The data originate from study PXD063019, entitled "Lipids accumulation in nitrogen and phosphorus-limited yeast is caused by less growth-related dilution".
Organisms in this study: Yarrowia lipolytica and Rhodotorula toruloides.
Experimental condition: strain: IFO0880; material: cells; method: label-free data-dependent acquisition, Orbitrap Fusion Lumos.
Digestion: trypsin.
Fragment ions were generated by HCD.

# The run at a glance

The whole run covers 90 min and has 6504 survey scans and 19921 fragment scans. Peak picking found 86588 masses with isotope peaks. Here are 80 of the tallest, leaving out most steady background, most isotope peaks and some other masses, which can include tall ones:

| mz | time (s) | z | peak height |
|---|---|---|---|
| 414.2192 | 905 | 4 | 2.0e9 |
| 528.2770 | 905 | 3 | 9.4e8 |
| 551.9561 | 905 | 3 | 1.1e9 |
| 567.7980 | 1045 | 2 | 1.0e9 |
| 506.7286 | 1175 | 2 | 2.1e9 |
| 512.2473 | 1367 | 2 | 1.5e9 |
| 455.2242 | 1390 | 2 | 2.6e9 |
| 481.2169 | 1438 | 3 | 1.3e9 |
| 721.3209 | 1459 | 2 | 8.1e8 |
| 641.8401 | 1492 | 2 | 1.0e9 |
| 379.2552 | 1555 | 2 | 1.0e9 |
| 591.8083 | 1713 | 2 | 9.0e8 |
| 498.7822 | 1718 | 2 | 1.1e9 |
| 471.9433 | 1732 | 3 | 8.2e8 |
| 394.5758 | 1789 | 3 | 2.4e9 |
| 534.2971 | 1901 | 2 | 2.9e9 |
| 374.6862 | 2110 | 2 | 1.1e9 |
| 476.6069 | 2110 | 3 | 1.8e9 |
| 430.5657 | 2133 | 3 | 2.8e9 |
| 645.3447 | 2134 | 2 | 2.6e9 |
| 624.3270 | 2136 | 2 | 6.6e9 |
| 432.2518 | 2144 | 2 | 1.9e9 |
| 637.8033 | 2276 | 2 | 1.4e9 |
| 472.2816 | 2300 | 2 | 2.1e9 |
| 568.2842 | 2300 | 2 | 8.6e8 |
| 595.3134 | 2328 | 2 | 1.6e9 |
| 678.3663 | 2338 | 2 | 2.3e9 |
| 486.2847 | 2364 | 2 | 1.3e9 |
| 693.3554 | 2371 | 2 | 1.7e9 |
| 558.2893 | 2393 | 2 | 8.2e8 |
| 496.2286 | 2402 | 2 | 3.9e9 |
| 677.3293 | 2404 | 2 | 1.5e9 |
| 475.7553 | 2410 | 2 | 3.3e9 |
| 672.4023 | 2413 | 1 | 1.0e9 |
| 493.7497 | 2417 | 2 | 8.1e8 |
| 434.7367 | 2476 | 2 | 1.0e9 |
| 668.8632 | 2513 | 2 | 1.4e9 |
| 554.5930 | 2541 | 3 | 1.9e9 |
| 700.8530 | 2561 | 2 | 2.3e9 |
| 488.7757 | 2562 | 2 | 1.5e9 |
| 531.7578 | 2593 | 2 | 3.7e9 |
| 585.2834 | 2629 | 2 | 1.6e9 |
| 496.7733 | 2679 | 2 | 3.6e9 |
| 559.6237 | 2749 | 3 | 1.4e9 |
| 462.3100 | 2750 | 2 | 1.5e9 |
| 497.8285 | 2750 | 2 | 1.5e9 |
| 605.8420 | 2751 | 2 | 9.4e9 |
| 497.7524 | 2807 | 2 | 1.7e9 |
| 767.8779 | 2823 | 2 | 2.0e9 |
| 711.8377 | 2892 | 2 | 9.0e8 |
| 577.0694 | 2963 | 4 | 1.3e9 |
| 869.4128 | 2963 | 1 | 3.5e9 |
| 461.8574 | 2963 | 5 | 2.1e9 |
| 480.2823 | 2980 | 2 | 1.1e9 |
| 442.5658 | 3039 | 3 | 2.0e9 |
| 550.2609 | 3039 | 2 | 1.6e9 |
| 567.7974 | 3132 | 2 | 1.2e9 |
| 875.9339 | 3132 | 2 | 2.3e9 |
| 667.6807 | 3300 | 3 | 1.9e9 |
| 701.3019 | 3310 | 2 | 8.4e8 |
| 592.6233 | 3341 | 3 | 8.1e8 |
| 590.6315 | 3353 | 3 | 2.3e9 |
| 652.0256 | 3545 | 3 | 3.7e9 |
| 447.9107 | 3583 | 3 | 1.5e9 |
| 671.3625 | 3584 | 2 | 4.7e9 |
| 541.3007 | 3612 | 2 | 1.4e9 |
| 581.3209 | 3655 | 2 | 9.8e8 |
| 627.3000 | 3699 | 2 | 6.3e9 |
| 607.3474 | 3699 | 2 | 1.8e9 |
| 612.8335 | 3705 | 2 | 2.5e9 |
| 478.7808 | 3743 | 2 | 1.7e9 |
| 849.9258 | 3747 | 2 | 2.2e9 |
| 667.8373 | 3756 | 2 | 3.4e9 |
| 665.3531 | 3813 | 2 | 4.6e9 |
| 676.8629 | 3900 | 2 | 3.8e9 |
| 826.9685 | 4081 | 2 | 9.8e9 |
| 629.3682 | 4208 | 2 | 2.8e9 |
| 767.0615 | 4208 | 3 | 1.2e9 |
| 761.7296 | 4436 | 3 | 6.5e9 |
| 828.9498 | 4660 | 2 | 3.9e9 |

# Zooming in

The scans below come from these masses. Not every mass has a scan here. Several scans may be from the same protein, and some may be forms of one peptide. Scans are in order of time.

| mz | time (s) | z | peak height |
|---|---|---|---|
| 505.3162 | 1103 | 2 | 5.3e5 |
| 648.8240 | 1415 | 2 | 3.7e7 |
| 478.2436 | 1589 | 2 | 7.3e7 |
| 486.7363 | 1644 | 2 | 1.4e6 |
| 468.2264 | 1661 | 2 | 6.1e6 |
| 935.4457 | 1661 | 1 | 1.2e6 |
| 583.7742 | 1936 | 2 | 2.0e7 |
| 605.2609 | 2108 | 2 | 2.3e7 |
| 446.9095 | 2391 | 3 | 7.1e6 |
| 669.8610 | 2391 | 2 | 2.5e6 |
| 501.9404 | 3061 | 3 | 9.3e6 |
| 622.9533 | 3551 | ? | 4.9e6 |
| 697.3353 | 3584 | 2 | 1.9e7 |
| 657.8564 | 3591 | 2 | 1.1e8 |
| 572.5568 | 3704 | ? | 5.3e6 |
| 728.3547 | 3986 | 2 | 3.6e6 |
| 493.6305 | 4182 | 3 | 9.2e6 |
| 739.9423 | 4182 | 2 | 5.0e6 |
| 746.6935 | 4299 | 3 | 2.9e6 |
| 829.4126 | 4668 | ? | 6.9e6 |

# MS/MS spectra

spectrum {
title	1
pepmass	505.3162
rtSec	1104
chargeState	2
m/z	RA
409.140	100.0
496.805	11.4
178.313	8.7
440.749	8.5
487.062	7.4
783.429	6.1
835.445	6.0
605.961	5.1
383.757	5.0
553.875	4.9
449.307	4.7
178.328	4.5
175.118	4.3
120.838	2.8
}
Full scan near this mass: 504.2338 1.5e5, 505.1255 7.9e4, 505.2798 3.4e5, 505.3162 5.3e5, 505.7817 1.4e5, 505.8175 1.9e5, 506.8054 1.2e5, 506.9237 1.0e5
Annotated peaks: no ion series assigned
Proposed peptide: unassigned

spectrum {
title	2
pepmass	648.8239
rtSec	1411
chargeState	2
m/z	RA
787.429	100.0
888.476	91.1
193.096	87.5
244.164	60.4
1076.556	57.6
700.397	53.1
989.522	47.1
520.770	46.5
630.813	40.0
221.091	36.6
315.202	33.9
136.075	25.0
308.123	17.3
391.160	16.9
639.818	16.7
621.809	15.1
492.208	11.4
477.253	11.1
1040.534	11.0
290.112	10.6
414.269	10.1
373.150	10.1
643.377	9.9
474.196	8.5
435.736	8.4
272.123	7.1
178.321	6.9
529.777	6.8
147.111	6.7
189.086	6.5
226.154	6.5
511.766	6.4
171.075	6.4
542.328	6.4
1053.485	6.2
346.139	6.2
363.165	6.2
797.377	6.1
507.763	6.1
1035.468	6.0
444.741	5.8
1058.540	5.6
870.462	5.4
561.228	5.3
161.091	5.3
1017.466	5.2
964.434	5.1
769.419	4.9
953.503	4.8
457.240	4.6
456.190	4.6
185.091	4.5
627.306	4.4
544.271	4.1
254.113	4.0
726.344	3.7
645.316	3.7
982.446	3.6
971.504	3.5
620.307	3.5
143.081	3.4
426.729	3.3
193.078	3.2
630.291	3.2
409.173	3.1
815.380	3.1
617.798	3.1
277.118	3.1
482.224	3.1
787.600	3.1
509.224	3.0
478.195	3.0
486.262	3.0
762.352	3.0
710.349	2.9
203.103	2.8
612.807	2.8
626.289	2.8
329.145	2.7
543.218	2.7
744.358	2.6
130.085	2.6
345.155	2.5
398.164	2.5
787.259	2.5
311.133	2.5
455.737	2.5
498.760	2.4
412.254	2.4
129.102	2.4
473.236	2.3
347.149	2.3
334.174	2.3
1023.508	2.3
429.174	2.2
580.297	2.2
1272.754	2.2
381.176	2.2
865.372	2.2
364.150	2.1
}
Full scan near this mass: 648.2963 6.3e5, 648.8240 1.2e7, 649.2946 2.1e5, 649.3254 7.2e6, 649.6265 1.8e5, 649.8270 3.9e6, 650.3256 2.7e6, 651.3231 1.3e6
Annotated peaks:
y1	147.111
y2	244.164
y3	315.202
y4	414.269
y5	542.328
y6	643.377
y7	700.397
y8	787.429
y9	888.476
y9++	444.741
y10	989.522
y11	1076.556
y12++	620.307
b2	221.091
b3	308.123
b4	409.173
b10	982.446
b11	1053.485
y1-H2O	129.102
y1-NH3	130.085
y2-H2O	226.154
y8-H2O	769.419
y9-H2O	870.462
y9-H2O++	435.736
y10-H2O	971.504
y10-H2O++	486.262
y11-H2O	1058.540
y11-H2O++	529.777
b3-H2O	290.112
b4-H2O	391.160
b5-H2O	492.208
b9-H2O	865.372
b10-H2O	964.434
b11-H2O	1035.468
a2	193.096
a4	381.176
prec-H2O++	639.818
int. ST-CO	161.091
int. ST-H2O	171.075
int. TT-H2O	185.091
int. ST	189.086
int. TT	203.103
Y immonium	136.075
Proposed peptide: GYSTTSGTQVAPK
Estimated probability: 99%
Protein: PrpF protein (FGENESH: predicted gene_16.120, A0A0K3CQF9)

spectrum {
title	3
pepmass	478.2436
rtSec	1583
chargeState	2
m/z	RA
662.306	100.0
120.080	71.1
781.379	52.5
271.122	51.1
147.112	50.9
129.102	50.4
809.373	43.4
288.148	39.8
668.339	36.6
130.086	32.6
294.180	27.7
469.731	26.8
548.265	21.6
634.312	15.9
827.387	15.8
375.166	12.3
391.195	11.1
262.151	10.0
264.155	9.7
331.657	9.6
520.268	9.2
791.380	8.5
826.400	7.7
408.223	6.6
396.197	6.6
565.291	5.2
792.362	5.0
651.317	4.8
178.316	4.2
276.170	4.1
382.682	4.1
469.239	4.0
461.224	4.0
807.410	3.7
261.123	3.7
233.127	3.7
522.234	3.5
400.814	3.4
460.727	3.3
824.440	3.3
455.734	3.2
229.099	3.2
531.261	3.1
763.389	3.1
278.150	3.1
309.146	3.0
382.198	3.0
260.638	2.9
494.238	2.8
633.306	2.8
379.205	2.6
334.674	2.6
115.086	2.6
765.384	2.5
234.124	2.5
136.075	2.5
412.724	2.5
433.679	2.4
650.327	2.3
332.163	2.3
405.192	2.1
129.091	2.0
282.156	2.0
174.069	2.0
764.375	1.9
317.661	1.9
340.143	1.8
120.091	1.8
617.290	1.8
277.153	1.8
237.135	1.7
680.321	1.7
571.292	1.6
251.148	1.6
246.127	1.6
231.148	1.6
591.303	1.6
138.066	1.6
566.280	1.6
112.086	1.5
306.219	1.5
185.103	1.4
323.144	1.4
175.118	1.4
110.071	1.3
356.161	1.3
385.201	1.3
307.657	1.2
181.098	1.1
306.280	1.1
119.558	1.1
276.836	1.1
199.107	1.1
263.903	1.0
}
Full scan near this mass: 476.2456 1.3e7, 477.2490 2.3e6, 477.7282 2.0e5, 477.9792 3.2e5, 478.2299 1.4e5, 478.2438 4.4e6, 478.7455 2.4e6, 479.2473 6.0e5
Annotated peaks:
y1	147.112
y2	294.180
y3	408.223
y4	571.292
y5	668.339
y5++	334.674
y6	824.440
y6++	412.724
b2	288.148
b3	385.201
b4	548.265
b5	662.306
b5++	331.657
b6	809.373
b6++	405.192
y1-H2O	129.102
y1-NH3	130.086
y2-H2O	276.170
y2-NH3	277.153
y3-NH3	391.195
y5-NH3	651.317
y6-NH3	807.410
b2-NH3	271.122
b5-NH3++	323.144
a4	520.268
a5	634.312
a6	781.379
prec-H2O++	469.239
prec-NH3++	469.731
int. PY-CO	233.127
int. PY	261.123
int. PYN	375.166
int. PYNF	522.234
R-NH3 immonium	112.086
F immonium	120.080
Y immonium	136.075
Proposed peptide: MRPYNFK
Estimated probability: 99%
Protein: Amine oxidase domain-containing protein (AAT19DRAFT_10370, A0A2T0A0I1)

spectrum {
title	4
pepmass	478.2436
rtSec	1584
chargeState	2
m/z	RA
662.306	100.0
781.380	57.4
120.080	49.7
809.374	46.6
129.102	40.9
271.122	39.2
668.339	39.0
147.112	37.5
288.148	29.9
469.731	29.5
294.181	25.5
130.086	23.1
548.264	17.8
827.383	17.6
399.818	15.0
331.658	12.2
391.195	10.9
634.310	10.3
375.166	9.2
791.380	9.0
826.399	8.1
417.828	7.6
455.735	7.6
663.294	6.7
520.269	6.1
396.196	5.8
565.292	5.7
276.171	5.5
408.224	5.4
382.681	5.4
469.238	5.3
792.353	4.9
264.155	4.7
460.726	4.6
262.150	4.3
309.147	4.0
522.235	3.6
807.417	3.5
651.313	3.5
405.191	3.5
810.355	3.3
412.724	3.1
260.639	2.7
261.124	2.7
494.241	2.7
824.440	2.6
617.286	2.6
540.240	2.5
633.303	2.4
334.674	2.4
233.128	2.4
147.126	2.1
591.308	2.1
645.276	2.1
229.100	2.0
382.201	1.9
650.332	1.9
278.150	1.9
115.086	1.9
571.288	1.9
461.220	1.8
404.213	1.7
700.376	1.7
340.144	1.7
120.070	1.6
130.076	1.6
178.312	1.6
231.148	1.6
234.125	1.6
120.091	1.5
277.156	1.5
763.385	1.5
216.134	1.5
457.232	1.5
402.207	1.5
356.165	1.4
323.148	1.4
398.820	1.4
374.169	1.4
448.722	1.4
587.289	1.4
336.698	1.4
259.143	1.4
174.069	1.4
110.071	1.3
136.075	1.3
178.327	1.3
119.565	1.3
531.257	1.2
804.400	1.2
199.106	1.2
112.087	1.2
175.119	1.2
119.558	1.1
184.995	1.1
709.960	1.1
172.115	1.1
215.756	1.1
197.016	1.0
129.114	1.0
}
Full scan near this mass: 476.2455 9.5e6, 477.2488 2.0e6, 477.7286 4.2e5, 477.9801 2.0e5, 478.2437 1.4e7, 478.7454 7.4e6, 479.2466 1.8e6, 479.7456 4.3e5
The same precursor as scan 3 and at about the same time. Shared peaks include scan 3's y1, y2, y3, y4, y5, y5++, y6 and y6++.
Annotated peaks:
y1	147.112
y2	294.181
y3	408.224
y4	571.288
y5	668.339
y5++	334.674
y6	824.440
y6++	412.724
b2	288.148
b4	548.264
b5	662.306
b5++	331.658
b6	809.374
b6++	405.191
y1-H2O	129.102
y1-NH3	130.086
y2-H2O	276.171
y2-NH3	277.156
y3-NH3	391.195
y5-NH3	651.313
y6-NH3	807.417
y6-NH3++	404.213
b2-NH3	271.122
b5-NH3	645.276
b5-NH3++	323.148
b6-NH3	792.353
a4	520.269
a5	634.310
a6	781.380
prec-H2O++	469.238
prec-NH3++	469.731
int. PY-CO	233.128
int. PY	261.124
int. PYN	375.166
int. PYNF	522.235
R-NH3 immonium	112.087
F immonium	120.080
R immonium	129.114
Y immonium	136.075
Proposed peptide: MRPYNFK
Estimated probability: 99%
Protein: Amine oxidase domain-containing protein (AAT19DRAFT_10370, A0A2T0A0I1)

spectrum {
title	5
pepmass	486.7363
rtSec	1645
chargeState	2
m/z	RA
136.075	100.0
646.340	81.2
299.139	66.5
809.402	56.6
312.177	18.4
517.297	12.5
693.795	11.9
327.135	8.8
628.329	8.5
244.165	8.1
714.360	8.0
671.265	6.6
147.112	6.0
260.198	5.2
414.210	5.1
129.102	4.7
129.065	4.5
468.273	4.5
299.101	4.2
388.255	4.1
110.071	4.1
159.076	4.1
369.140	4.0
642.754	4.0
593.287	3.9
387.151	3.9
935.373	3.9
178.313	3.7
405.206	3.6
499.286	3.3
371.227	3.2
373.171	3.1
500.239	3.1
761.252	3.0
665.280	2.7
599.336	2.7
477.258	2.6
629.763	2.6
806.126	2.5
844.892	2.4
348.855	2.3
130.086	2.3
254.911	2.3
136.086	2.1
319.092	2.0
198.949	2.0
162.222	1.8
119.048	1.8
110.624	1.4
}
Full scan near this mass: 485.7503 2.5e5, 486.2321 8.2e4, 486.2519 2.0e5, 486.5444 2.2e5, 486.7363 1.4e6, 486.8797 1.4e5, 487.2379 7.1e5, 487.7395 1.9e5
Annotated peaks:
y1	147.112
y2	260.198
y3	388.255
y4	517.297
y5	646.340
y6	809.402
y6++	405.206
b2	327.135
y1-H2O	129.102
y1-NH3	130.086
y3-NH3	371.227
y4-H2O	499.286
y5-H2O	628.329
a2	299.139
int. EEQ-H2O	369.140
int. EEQ	387.151
Y immonium	136.075
Proposed peptide: YYEEQLK
Estimated probability: 99%
Protein: DNA polymerase epsilon catalytic subunit (Rt10032_c12g4853, A0A511KLT0)

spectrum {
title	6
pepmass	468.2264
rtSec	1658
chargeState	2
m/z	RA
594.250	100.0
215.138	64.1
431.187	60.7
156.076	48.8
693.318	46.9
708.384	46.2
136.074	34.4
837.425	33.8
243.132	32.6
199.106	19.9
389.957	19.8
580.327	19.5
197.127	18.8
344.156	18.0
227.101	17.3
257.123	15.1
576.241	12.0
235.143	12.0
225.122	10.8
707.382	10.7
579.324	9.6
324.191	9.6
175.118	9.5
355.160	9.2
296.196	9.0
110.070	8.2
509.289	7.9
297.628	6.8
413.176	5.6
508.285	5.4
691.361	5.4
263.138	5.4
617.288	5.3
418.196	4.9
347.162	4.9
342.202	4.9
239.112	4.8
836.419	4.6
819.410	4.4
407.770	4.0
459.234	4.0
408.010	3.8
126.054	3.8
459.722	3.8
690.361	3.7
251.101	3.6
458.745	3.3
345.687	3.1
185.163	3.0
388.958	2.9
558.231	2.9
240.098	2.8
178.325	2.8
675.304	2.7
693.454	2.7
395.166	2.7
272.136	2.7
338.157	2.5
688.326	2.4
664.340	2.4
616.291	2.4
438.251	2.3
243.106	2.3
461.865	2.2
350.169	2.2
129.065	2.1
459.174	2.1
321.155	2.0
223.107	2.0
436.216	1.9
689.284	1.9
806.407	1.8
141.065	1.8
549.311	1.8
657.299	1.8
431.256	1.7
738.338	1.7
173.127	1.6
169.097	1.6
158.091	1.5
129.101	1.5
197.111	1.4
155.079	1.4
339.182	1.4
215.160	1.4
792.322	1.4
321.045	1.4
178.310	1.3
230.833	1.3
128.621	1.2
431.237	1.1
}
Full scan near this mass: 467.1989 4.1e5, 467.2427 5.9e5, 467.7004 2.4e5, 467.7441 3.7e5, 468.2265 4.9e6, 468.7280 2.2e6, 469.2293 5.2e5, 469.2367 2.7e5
Annotated peaks:
y1	156.076
y2	257.123
y3	344.156
y4	431.187
y5	594.250
y5++	297.628
y6	693.318
y6++	347.162
y7	806.407
b2	243.132
b3	342.202
y2-H2O	239.112
y4-H2O	413.176
y5-H2O	576.241
y6-H2O	675.304
y6-H2O++	338.157
b2-H2O	225.122
b3-H2O	324.191
a2	215.138
int. YS-CO	223.107
int. VY-CO	235.143
int. YS	251.101
int. VY	263.138
int. VYS	350.169
H immonium	110.070
Y immonium	136.074
Proposed peptide: ELVYSSTH
Estimated probability: 99%
Protein: Amine oxidase domain-containing protein (AAT19DRAFT_10370, A0A2T0A0I1)

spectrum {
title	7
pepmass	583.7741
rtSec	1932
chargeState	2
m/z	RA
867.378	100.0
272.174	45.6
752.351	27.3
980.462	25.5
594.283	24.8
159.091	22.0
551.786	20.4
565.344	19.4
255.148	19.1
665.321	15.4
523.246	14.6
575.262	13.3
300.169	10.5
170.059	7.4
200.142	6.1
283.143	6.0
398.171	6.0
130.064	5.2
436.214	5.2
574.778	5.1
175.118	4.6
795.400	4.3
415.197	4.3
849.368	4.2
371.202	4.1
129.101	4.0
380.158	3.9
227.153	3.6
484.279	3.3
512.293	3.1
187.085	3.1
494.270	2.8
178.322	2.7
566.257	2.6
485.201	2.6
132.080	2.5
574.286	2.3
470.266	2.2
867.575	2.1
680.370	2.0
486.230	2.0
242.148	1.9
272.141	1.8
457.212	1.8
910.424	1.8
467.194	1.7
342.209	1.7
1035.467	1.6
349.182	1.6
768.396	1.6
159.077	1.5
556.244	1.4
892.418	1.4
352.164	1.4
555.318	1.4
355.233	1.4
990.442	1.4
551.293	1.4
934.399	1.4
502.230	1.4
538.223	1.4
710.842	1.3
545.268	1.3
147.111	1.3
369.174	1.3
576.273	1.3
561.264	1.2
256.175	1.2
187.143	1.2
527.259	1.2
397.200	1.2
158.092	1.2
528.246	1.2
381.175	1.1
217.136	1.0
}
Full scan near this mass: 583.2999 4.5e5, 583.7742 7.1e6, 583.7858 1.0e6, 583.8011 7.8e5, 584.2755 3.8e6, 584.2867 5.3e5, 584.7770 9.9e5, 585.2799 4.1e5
Annotated peaks:
y1	175.118
y3	349.182
y4	436.214
y5	523.246
y6	594.283
y7	665.321
y8	752.351
y9	867.378
y10	980.462
b2	300.169
b3	415.197
b4	502.230
y1-NH3	158.092
y6-H2O	576.273
y9-H2O	849.368
a2	272.174
prec-NH3++	575.262
int. SA	159.077
W immonium	159.091
Proposed peptide: WLDSAASSSSR
Estimated probability: 99%
Protein: RHTO0S32e00738g1_1 (RHTO0S_32e00738g, A0A061BIH0)

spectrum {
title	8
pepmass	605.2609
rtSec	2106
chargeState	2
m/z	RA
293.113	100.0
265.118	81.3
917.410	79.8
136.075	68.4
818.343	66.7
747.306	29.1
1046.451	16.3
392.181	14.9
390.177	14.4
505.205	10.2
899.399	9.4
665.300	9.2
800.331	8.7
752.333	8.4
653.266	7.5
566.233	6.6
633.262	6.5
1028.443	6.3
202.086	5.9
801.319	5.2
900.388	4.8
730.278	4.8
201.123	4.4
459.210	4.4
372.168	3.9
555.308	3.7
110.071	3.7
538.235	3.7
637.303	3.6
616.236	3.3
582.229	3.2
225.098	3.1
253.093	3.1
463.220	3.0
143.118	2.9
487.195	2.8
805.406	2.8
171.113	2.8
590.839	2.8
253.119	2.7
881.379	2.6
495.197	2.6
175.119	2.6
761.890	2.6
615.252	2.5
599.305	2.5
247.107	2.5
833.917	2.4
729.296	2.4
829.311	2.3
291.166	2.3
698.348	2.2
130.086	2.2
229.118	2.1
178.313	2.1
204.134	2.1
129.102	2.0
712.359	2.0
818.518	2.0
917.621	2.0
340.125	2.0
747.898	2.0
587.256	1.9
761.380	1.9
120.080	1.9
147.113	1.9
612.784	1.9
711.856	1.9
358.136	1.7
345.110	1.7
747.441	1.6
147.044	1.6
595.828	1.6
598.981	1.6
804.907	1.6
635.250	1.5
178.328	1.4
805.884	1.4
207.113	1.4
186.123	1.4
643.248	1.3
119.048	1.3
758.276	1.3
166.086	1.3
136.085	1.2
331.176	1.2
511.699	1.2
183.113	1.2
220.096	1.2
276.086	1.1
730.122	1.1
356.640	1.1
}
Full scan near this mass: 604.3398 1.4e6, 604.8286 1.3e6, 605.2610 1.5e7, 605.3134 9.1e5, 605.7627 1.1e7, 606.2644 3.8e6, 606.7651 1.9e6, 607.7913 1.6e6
Annotated peaks:
y1	166.086
y2	253.119
y3	390.177
y4	505.205
y5	633.262
y6	747.306
y7	818.343
y8	917.410
y8++	459.210
y9	1046.451
b2	293.113
b3	392.181
b4	463.220
y3-H2O	372.168
y4-H2O	487.195
y5-H2O	615.252
y5-NH3	616.236
y6-H2O	729.296
y6-NH3	730.278
y7-H2O	800.331
y7-NH3	801.319
y8-H2O	899.399
y8-NH3	900.388
y9-H2O	1028.443
a2	265.118
int. VA-CO	143.118
int. VA	171.113
int. EV-CO	201.123
int. HS	225.098
int. EV	229.118
int. DH	253.093
int. DHS	340.125
int. NQD	358.136
int. NQDH	495.197
H immonium	110.071
F immonium	120.080
Y immonium	136.075
Proposed peptide: YEVANQDHSF
Estimated probability: 99%
Protein: Amine oxidase domain-containing protein (AAT19DRAFT_10370, A0A2T0A0I1)

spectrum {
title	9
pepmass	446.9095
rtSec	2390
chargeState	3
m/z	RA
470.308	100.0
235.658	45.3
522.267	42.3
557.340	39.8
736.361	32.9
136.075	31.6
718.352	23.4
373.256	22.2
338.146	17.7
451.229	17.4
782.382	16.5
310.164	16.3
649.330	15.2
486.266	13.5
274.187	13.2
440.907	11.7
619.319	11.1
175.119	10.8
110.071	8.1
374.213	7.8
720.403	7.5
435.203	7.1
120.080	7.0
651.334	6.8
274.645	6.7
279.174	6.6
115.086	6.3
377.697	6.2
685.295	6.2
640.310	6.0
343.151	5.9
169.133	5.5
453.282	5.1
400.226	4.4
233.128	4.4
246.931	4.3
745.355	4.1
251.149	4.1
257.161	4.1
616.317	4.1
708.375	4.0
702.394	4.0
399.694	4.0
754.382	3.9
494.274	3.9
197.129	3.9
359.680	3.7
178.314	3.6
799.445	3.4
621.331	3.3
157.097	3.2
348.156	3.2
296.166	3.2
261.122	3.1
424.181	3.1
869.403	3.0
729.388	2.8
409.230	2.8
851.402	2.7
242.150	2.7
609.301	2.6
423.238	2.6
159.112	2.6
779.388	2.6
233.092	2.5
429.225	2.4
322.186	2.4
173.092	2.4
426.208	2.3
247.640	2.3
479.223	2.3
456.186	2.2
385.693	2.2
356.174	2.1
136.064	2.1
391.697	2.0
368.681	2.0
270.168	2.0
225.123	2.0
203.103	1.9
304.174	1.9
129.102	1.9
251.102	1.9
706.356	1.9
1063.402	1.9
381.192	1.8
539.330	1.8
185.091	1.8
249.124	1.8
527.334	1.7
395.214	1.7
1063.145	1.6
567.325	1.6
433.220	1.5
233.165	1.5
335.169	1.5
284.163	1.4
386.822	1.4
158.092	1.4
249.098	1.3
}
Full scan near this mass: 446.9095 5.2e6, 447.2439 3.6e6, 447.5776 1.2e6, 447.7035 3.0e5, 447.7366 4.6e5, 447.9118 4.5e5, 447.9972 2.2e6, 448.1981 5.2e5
Annotated peaks:
y1	175.119
y2	274.187
y3	373.256
y4	470.308
y4++	235.658
y5	557.340
y5++	279.174
y6	720.403
y7++	409.230
b3	338.146
b4	451.229
b5	522.267
b6	619.319
b6++	310.164
b7	782.382
b7++	391.697
y1-NH3	158.092
y2-NH3	257.161
y4-NH3	453.282
y5-H2O	539.330
y5-H2O++	270.168
y6-H2O	702.394
y7-H2O	799.445
y7-H2O++	400.226
b4-H2O	433.220
b8-H2O	851.402
b8-H2O++	426.208
a2	173.092
a4	423.238
a5	494.274
prec-H2O+++	440.907
int. SP-CO	157.097
int. PV-CO	169.133
int. SP	185.091
int. PV	197.129
int. YS-H2O	233.092
int. PY-CO	233.128
int. YS	251.102
int. HL	251.149
int. PY	261.122
int. SPV	284.163
int. HLA	322.186
int. PYS	348.156
H immonium	110.071
Y immonium	136.075
Proposed peptide: AEHLAPYSPVVR
Estimated probability: 99%
Protein: PrpF protein (FGENESH: predicted gene_16.120, A0A0K3CQF9)

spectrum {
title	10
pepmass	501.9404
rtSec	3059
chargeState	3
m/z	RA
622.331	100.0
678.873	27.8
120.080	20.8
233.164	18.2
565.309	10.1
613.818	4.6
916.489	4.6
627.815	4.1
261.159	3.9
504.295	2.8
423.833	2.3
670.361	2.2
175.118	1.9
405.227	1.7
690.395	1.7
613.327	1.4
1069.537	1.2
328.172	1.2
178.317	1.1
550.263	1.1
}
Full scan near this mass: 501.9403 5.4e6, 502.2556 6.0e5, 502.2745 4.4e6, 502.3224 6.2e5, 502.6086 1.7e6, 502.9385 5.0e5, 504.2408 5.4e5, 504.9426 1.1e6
Annotated peaks:
y1	175.118
y3	405.227
y4	504.295
y6	690.395
y8	916.489
y10++	565.309
y11++	622.331
y12++	678.873
b2	261.159
y11-H2O++	613.327
y11-NH3++	613.818
y12-NH3++	670.361
a2	233.164
int. NGR	328.172
F immonium	120.080
Proposed peptide: FLNGRPESVVMVR
Estimated probability: 99%
Protein: PrpF protein (FGENESH: predicted gene_16.120, A0A0K3CQF9)

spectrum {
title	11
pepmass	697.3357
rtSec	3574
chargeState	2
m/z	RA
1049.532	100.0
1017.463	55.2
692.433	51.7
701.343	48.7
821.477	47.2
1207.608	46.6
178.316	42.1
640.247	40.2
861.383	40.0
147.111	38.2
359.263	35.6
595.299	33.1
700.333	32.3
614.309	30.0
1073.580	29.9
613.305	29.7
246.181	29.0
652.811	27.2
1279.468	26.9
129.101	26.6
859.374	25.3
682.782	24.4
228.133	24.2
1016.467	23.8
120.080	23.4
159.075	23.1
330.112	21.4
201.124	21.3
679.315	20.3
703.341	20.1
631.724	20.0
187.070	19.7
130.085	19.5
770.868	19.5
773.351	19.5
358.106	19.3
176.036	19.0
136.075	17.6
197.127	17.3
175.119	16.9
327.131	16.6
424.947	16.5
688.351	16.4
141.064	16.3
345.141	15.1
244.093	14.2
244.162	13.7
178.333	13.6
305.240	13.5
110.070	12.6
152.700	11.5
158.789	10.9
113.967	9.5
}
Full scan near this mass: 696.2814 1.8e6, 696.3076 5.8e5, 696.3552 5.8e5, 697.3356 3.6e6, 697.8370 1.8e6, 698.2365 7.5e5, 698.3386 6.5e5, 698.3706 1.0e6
Annotated peaks:
y1	147.111
y2	246.181
y3	359.263
y6	692.433
y7	821.477
y8	1049.532
y10	1207.608
b2	187.070
b3	244.093
b4	345.141
y1-H2O	129.101
y1-NH3	130.085
y10-H2O++	595.299
y11-H2O++	652.811
b4-H2O	327.131
a2	159.075
Y immonium	136.075
Proposed peptide: ADGTC(nem)EGYIIVK
Estimated probability: 99%
Protein: Alpha N-terminal protein methyltransferase 1 (RHTO0S_07e04148g, A0A061B532)

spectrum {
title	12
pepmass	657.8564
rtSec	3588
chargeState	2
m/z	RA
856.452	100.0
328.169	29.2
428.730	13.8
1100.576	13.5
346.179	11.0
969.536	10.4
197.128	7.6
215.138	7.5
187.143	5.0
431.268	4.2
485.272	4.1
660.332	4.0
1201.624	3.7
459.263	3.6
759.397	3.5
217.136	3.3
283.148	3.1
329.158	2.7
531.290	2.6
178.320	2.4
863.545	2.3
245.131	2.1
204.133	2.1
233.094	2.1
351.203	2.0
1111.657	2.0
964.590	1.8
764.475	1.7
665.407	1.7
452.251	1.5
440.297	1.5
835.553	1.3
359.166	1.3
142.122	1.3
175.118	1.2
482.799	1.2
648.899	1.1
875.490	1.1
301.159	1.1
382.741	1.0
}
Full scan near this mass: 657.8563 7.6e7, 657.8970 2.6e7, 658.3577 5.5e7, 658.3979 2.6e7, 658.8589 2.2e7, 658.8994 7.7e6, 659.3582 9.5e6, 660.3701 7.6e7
Annotated peaks:
y1	175.118
y4	531.290
y5	660.332
y6	759.397
y7	856.452
y7++	428.730
y8	969.536
y8++	485.272
y9	1100.576
y10	1201.624
b2	215.138
b3	346.179
b4	459.263
b2-H2O	197.128
b3-H2O	328.169
a2	187.143
a4	431.268
int. ML-CO	217.136
int. TM	233.094
int. ML	245.131
Proposed peptide: ITMLPVEEQVR
Estimated probability: 99%
Protein: Amine oxidase domain-containing protein (AAT19DRAFT_10370, A0A2T0A0I1)

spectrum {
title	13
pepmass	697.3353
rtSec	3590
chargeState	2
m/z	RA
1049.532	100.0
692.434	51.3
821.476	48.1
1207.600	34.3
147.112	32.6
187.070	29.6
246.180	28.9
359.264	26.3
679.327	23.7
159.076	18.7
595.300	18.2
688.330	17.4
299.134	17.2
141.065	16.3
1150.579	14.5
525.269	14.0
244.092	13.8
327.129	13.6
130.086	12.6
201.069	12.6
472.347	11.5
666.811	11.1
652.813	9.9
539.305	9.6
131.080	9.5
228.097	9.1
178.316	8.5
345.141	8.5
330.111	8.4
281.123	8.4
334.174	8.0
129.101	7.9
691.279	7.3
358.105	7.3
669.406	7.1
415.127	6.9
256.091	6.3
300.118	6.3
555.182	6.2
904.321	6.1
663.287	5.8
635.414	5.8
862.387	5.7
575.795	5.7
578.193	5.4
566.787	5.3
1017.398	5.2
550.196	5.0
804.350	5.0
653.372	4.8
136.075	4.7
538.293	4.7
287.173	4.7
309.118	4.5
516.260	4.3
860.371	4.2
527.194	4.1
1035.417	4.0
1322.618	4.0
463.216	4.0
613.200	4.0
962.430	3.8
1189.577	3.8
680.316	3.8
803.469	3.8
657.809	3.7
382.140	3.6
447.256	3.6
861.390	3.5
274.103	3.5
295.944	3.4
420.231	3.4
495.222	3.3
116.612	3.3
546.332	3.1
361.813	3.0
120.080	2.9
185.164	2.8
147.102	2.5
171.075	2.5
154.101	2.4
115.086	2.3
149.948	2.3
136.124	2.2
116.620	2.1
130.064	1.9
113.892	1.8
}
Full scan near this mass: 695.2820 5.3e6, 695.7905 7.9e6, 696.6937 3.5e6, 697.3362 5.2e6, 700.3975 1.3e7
The same precursor as scan 11 and at about the same time. The peaks in common include scan 11's b4, y1, y2, y3, y6, y7, y8 and y10.
Annotated peaks:
y1	147.112
y2	246.180
y3	359.264
y4	472.347
y5	635.414
y6	692.434
y7	821.476
y8	1049.532
y8++	525.269
y9	1150.579
y9++	575.795
y10	1207.600
y11	1322.618
b2	187.070
b3	244.092
b4	345.141
b9	1035.417
y1-H2O	129.101
y1-NH3	130.086
y7-H2O	803.469
y8-H2O++	516.260
y9-H2O++	566.787
y10-H2O	1189.577
y10-H2O++	595.300
y11-H2O++	652.813
b4-H2O	327.129
b5-H2O	555.182
b8-H2O	904.321
b9-H2O	1017.398
a2	159.076
prec-H2O++	688.330
int. DGT-H2O	256.091
int. DGT	274.103
int. TC(nem)	330.111
int. GYI	334.174
int. C(nem)E	358.105
int. C(nem)EG	415.127
int. GYII	447.256
int. EGYI	463.216
int. C(nem)EGY	578.193
Y immonium	136.075
Proposed peptide: ADGTC(nem)EGYIIVK
Estimated probability: 99%
Protein: Alpha N-terminal protein methyltransferase 1 (RHTO0S_07e04148g, A0A061B532)

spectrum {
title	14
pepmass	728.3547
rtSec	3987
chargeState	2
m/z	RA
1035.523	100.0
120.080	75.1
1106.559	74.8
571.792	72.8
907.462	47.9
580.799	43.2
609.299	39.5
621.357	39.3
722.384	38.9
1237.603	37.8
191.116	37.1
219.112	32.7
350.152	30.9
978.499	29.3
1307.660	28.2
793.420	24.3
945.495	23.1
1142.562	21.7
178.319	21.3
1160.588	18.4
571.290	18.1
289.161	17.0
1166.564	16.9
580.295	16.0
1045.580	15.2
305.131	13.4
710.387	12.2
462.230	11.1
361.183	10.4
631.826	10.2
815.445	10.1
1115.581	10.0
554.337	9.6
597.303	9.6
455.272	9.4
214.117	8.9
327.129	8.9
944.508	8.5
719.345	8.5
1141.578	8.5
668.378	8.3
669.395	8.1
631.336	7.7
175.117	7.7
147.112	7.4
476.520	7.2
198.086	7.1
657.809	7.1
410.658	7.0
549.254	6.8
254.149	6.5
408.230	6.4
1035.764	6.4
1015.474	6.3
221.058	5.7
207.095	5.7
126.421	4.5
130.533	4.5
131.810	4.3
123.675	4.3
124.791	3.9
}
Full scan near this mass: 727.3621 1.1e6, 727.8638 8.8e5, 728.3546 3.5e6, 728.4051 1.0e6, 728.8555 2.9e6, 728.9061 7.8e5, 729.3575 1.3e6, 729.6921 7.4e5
Annotated peaks:
y1	175.117
y3	361.183
y4	462.230
y5	609.299
y6	722.384
y7	793.420
y8	907.462
y9	978.499
y10	1035.523
y11	1106.559
y12	1237.603
b2	219.112
b3	350.152
b6	549.254
a2	191.116
prec-H2O++	719.345
F immonium	120.080
Proposed peptide: AFMAGANAIFTGER
Estimated probability: 99%
Protein: biotin synthase (RHTO0S_03e03840g, A0A061ALU0)

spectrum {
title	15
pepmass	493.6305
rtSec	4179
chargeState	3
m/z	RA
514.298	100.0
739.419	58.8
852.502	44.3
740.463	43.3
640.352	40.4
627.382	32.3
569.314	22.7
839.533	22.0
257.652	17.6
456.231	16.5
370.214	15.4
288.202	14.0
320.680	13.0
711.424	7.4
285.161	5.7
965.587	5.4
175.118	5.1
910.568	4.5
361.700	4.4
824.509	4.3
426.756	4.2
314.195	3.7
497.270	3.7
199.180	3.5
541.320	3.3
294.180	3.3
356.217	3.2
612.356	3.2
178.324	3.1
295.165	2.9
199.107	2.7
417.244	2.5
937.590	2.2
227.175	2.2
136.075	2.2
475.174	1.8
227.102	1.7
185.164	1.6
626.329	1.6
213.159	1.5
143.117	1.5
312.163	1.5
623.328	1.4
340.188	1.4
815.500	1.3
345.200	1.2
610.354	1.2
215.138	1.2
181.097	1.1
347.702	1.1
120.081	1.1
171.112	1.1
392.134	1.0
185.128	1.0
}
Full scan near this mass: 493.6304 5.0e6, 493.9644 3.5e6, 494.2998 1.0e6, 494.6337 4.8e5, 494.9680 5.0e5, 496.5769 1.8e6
Annotated peaks:
y1	175.118
y2	288.202
y3	417.244
y4	514.298
y4++	257.652
y5	627.382
y5++	314.195
y6	740.463
y7	839.533
y8	910.568
b4	456.231
b5	569.314
b5++	285.161
b6	640.352
b6++	320.680
b7	739.419
b7++	370.214
b8	852.502
b8++	426.756
b9	965.587
y4-NH3	497.270
y5-NH3	610.354
b6-NH3	623.328
b6-NH3++	312.163
b7-NH3++	361.700
a5	541.320
a6	612.356
a7	711.424
a8	824.509
a9	937.590
int. AV-CO	143.117
int. AV	171.112
int. LA	185.128
int. VL-CO	185.164
int. PE-CO	199.107
int. LL-CO	199.180
int. VL	213.159
int. PE	227.102
int. LL	227.175
int. LPE	340.188
Proposed peptide: RNGQLAVLLPELR
Estimated probability: 99%
Protein: Amine oxidase domain-containing protein (AAT19DRAFT_10370, A0A2T0A0I1)

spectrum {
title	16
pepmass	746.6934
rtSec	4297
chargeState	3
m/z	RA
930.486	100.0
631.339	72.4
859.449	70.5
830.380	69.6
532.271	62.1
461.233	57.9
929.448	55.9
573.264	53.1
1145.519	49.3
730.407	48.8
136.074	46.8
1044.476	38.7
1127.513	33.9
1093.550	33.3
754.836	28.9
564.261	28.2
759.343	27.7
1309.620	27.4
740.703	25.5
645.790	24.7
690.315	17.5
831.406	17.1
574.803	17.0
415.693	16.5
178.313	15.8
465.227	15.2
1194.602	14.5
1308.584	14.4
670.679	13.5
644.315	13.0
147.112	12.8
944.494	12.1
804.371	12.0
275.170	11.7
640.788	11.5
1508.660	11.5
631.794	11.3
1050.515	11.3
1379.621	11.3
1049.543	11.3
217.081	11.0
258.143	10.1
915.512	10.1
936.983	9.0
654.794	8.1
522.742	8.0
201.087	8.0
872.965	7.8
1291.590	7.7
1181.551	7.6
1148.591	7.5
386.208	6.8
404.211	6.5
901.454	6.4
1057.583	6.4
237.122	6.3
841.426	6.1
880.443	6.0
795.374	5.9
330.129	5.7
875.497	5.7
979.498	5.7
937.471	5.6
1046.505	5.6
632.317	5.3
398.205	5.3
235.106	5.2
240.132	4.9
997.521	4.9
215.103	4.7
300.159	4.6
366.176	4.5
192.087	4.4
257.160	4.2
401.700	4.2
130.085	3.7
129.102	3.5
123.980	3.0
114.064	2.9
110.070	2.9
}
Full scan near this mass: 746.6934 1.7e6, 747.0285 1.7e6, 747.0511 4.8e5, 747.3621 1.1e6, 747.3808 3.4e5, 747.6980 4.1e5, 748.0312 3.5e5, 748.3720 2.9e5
Annotated peaks:
y1	147.112
y2	275.170
y3	404.211
y4	461.233
y5	532.271
y6	631.339
y7	730.407
y8	859.449
y9	930.486
y10	1093.550
y11	1194.602
y12	1309.620
b5	644.315
b6	759.343
b7	830.380
b7++	415.693
b8	929.448
b8++	465.227
b9	1044.476
b9++	522.742
b10	1145.519
b10++	573.264
b11	1308.584
b11++	654.794
b12	1379.621
b12++	690.315
b13	1508.660
b13++	754.836
b14++	804.371
y1-H2O	129.102
y1-NH3	130.085
y2-H2O	257.160
y2-NH3	258.143
b3-NH3++	192.087
b10-H2O	1127.513
b10-H2O++	564.261
b11-H2O++	645.790
a8	901.454
int. AE	201.087
int. VD	215.103
int. DT	217.081
int. YA	235.106
Y immonium	136.074
Proposed peptide: NREMLDAVDTYAEVVAGEQK
Estimated probability: 99%
Protein: DNA polymerase epsilon catalytic subunit (Rt10032_c12g4853, A0A511KLT0)

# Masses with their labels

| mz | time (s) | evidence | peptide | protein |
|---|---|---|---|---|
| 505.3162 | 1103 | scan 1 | not assigned | - |
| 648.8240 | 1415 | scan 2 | GYSTTSGTQVAPK | PrpF protein (A0A0K3CQF9) |
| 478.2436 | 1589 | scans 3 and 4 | MRPYNFK | Amine oxidase domain-containing protein (A0A2T0A0I1) |
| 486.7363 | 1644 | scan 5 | YYEEQLK | DNA polymerase epsilon catalytic subunit (A0A511KLT0) |
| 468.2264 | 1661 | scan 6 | ELVYSSTH | Amine oxidase domain-containing protein (A0A2T0A0I1) |
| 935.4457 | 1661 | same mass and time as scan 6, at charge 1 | ELVYSSTH | Amine oxidase domain-containing protein (A0A2T0A0I1) |
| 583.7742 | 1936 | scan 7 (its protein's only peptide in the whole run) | WLDSAASSSSR | RHTO0S32e00738g1_1 (A0A061BIH0) (rests on one peptide) |
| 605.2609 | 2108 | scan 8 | YEVANQDHSF | Amine oxidase domain-containing protein (A0A2T0A0I1) |
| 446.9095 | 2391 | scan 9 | AEHLAPYSPVVR | PrpF protein (A0A0K3CQF9) |
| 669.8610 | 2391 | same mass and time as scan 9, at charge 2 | AEHLAPYSPVVR | PrpF protein (A0A0K3CQF9) |
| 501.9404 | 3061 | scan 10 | FLNGRPESVVMVR | PrpF protein (A0A0K3CQF9) |
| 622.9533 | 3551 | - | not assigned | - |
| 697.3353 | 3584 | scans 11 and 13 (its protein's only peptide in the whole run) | ADGTC(nem)EGYIIVK | Alpha N-terminal protein methyltransferase 1 (A0A061B532) (rests on one peptide) |
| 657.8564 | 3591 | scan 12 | ITMLPVEEQVR | Amine oxidase domain-containing protein (A0A2T0A0I1) |
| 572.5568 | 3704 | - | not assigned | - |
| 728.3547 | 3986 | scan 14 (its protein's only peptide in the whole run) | AFMAGANAIFTGER | biotin synthase (A0A061ALU0) (rests on one peptide) |
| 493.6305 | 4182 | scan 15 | RNGQLAVLLPELR | Amine oxidase domain-containing protein (A0A2T0A0I1) |
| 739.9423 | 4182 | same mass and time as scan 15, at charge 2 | RNGQLAVLLPELR | Amine oxidase domain-containing protein (A0A2T0A0I1) |
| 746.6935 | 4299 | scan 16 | NREMLDAVDTYAEVVAGEQK | DNA polymerase epsilon catalytic subunit (A0A511KLT0) |
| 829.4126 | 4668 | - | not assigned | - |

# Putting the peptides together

- Scans 2, 9 and 10: 3 peptides of PrpF protein (FGENESH: predicted gene_16.120, A0A0K3CQF9). These scans cover residues 23-34, 324-336 and 414-426 of its 445 residues.
- Scans 3, 4, 6, 8, 12 and 15: 5 peptides of Amine oxidase domain-containing protein (AAT19DRAFT_10370, A0A2T0A0I1). These scans cover residues 112-122, 161-167, 290-297, 430-442 and 458-467 of its 502 residues.
- Scans 5 and 16: 2 peptides of DNA polymerase epsilon catalytic subunit (Rt10032_c12g4853, A0A511KLT0). These scans cover residues 200-219 and 1522-1528 of its 2247 residues.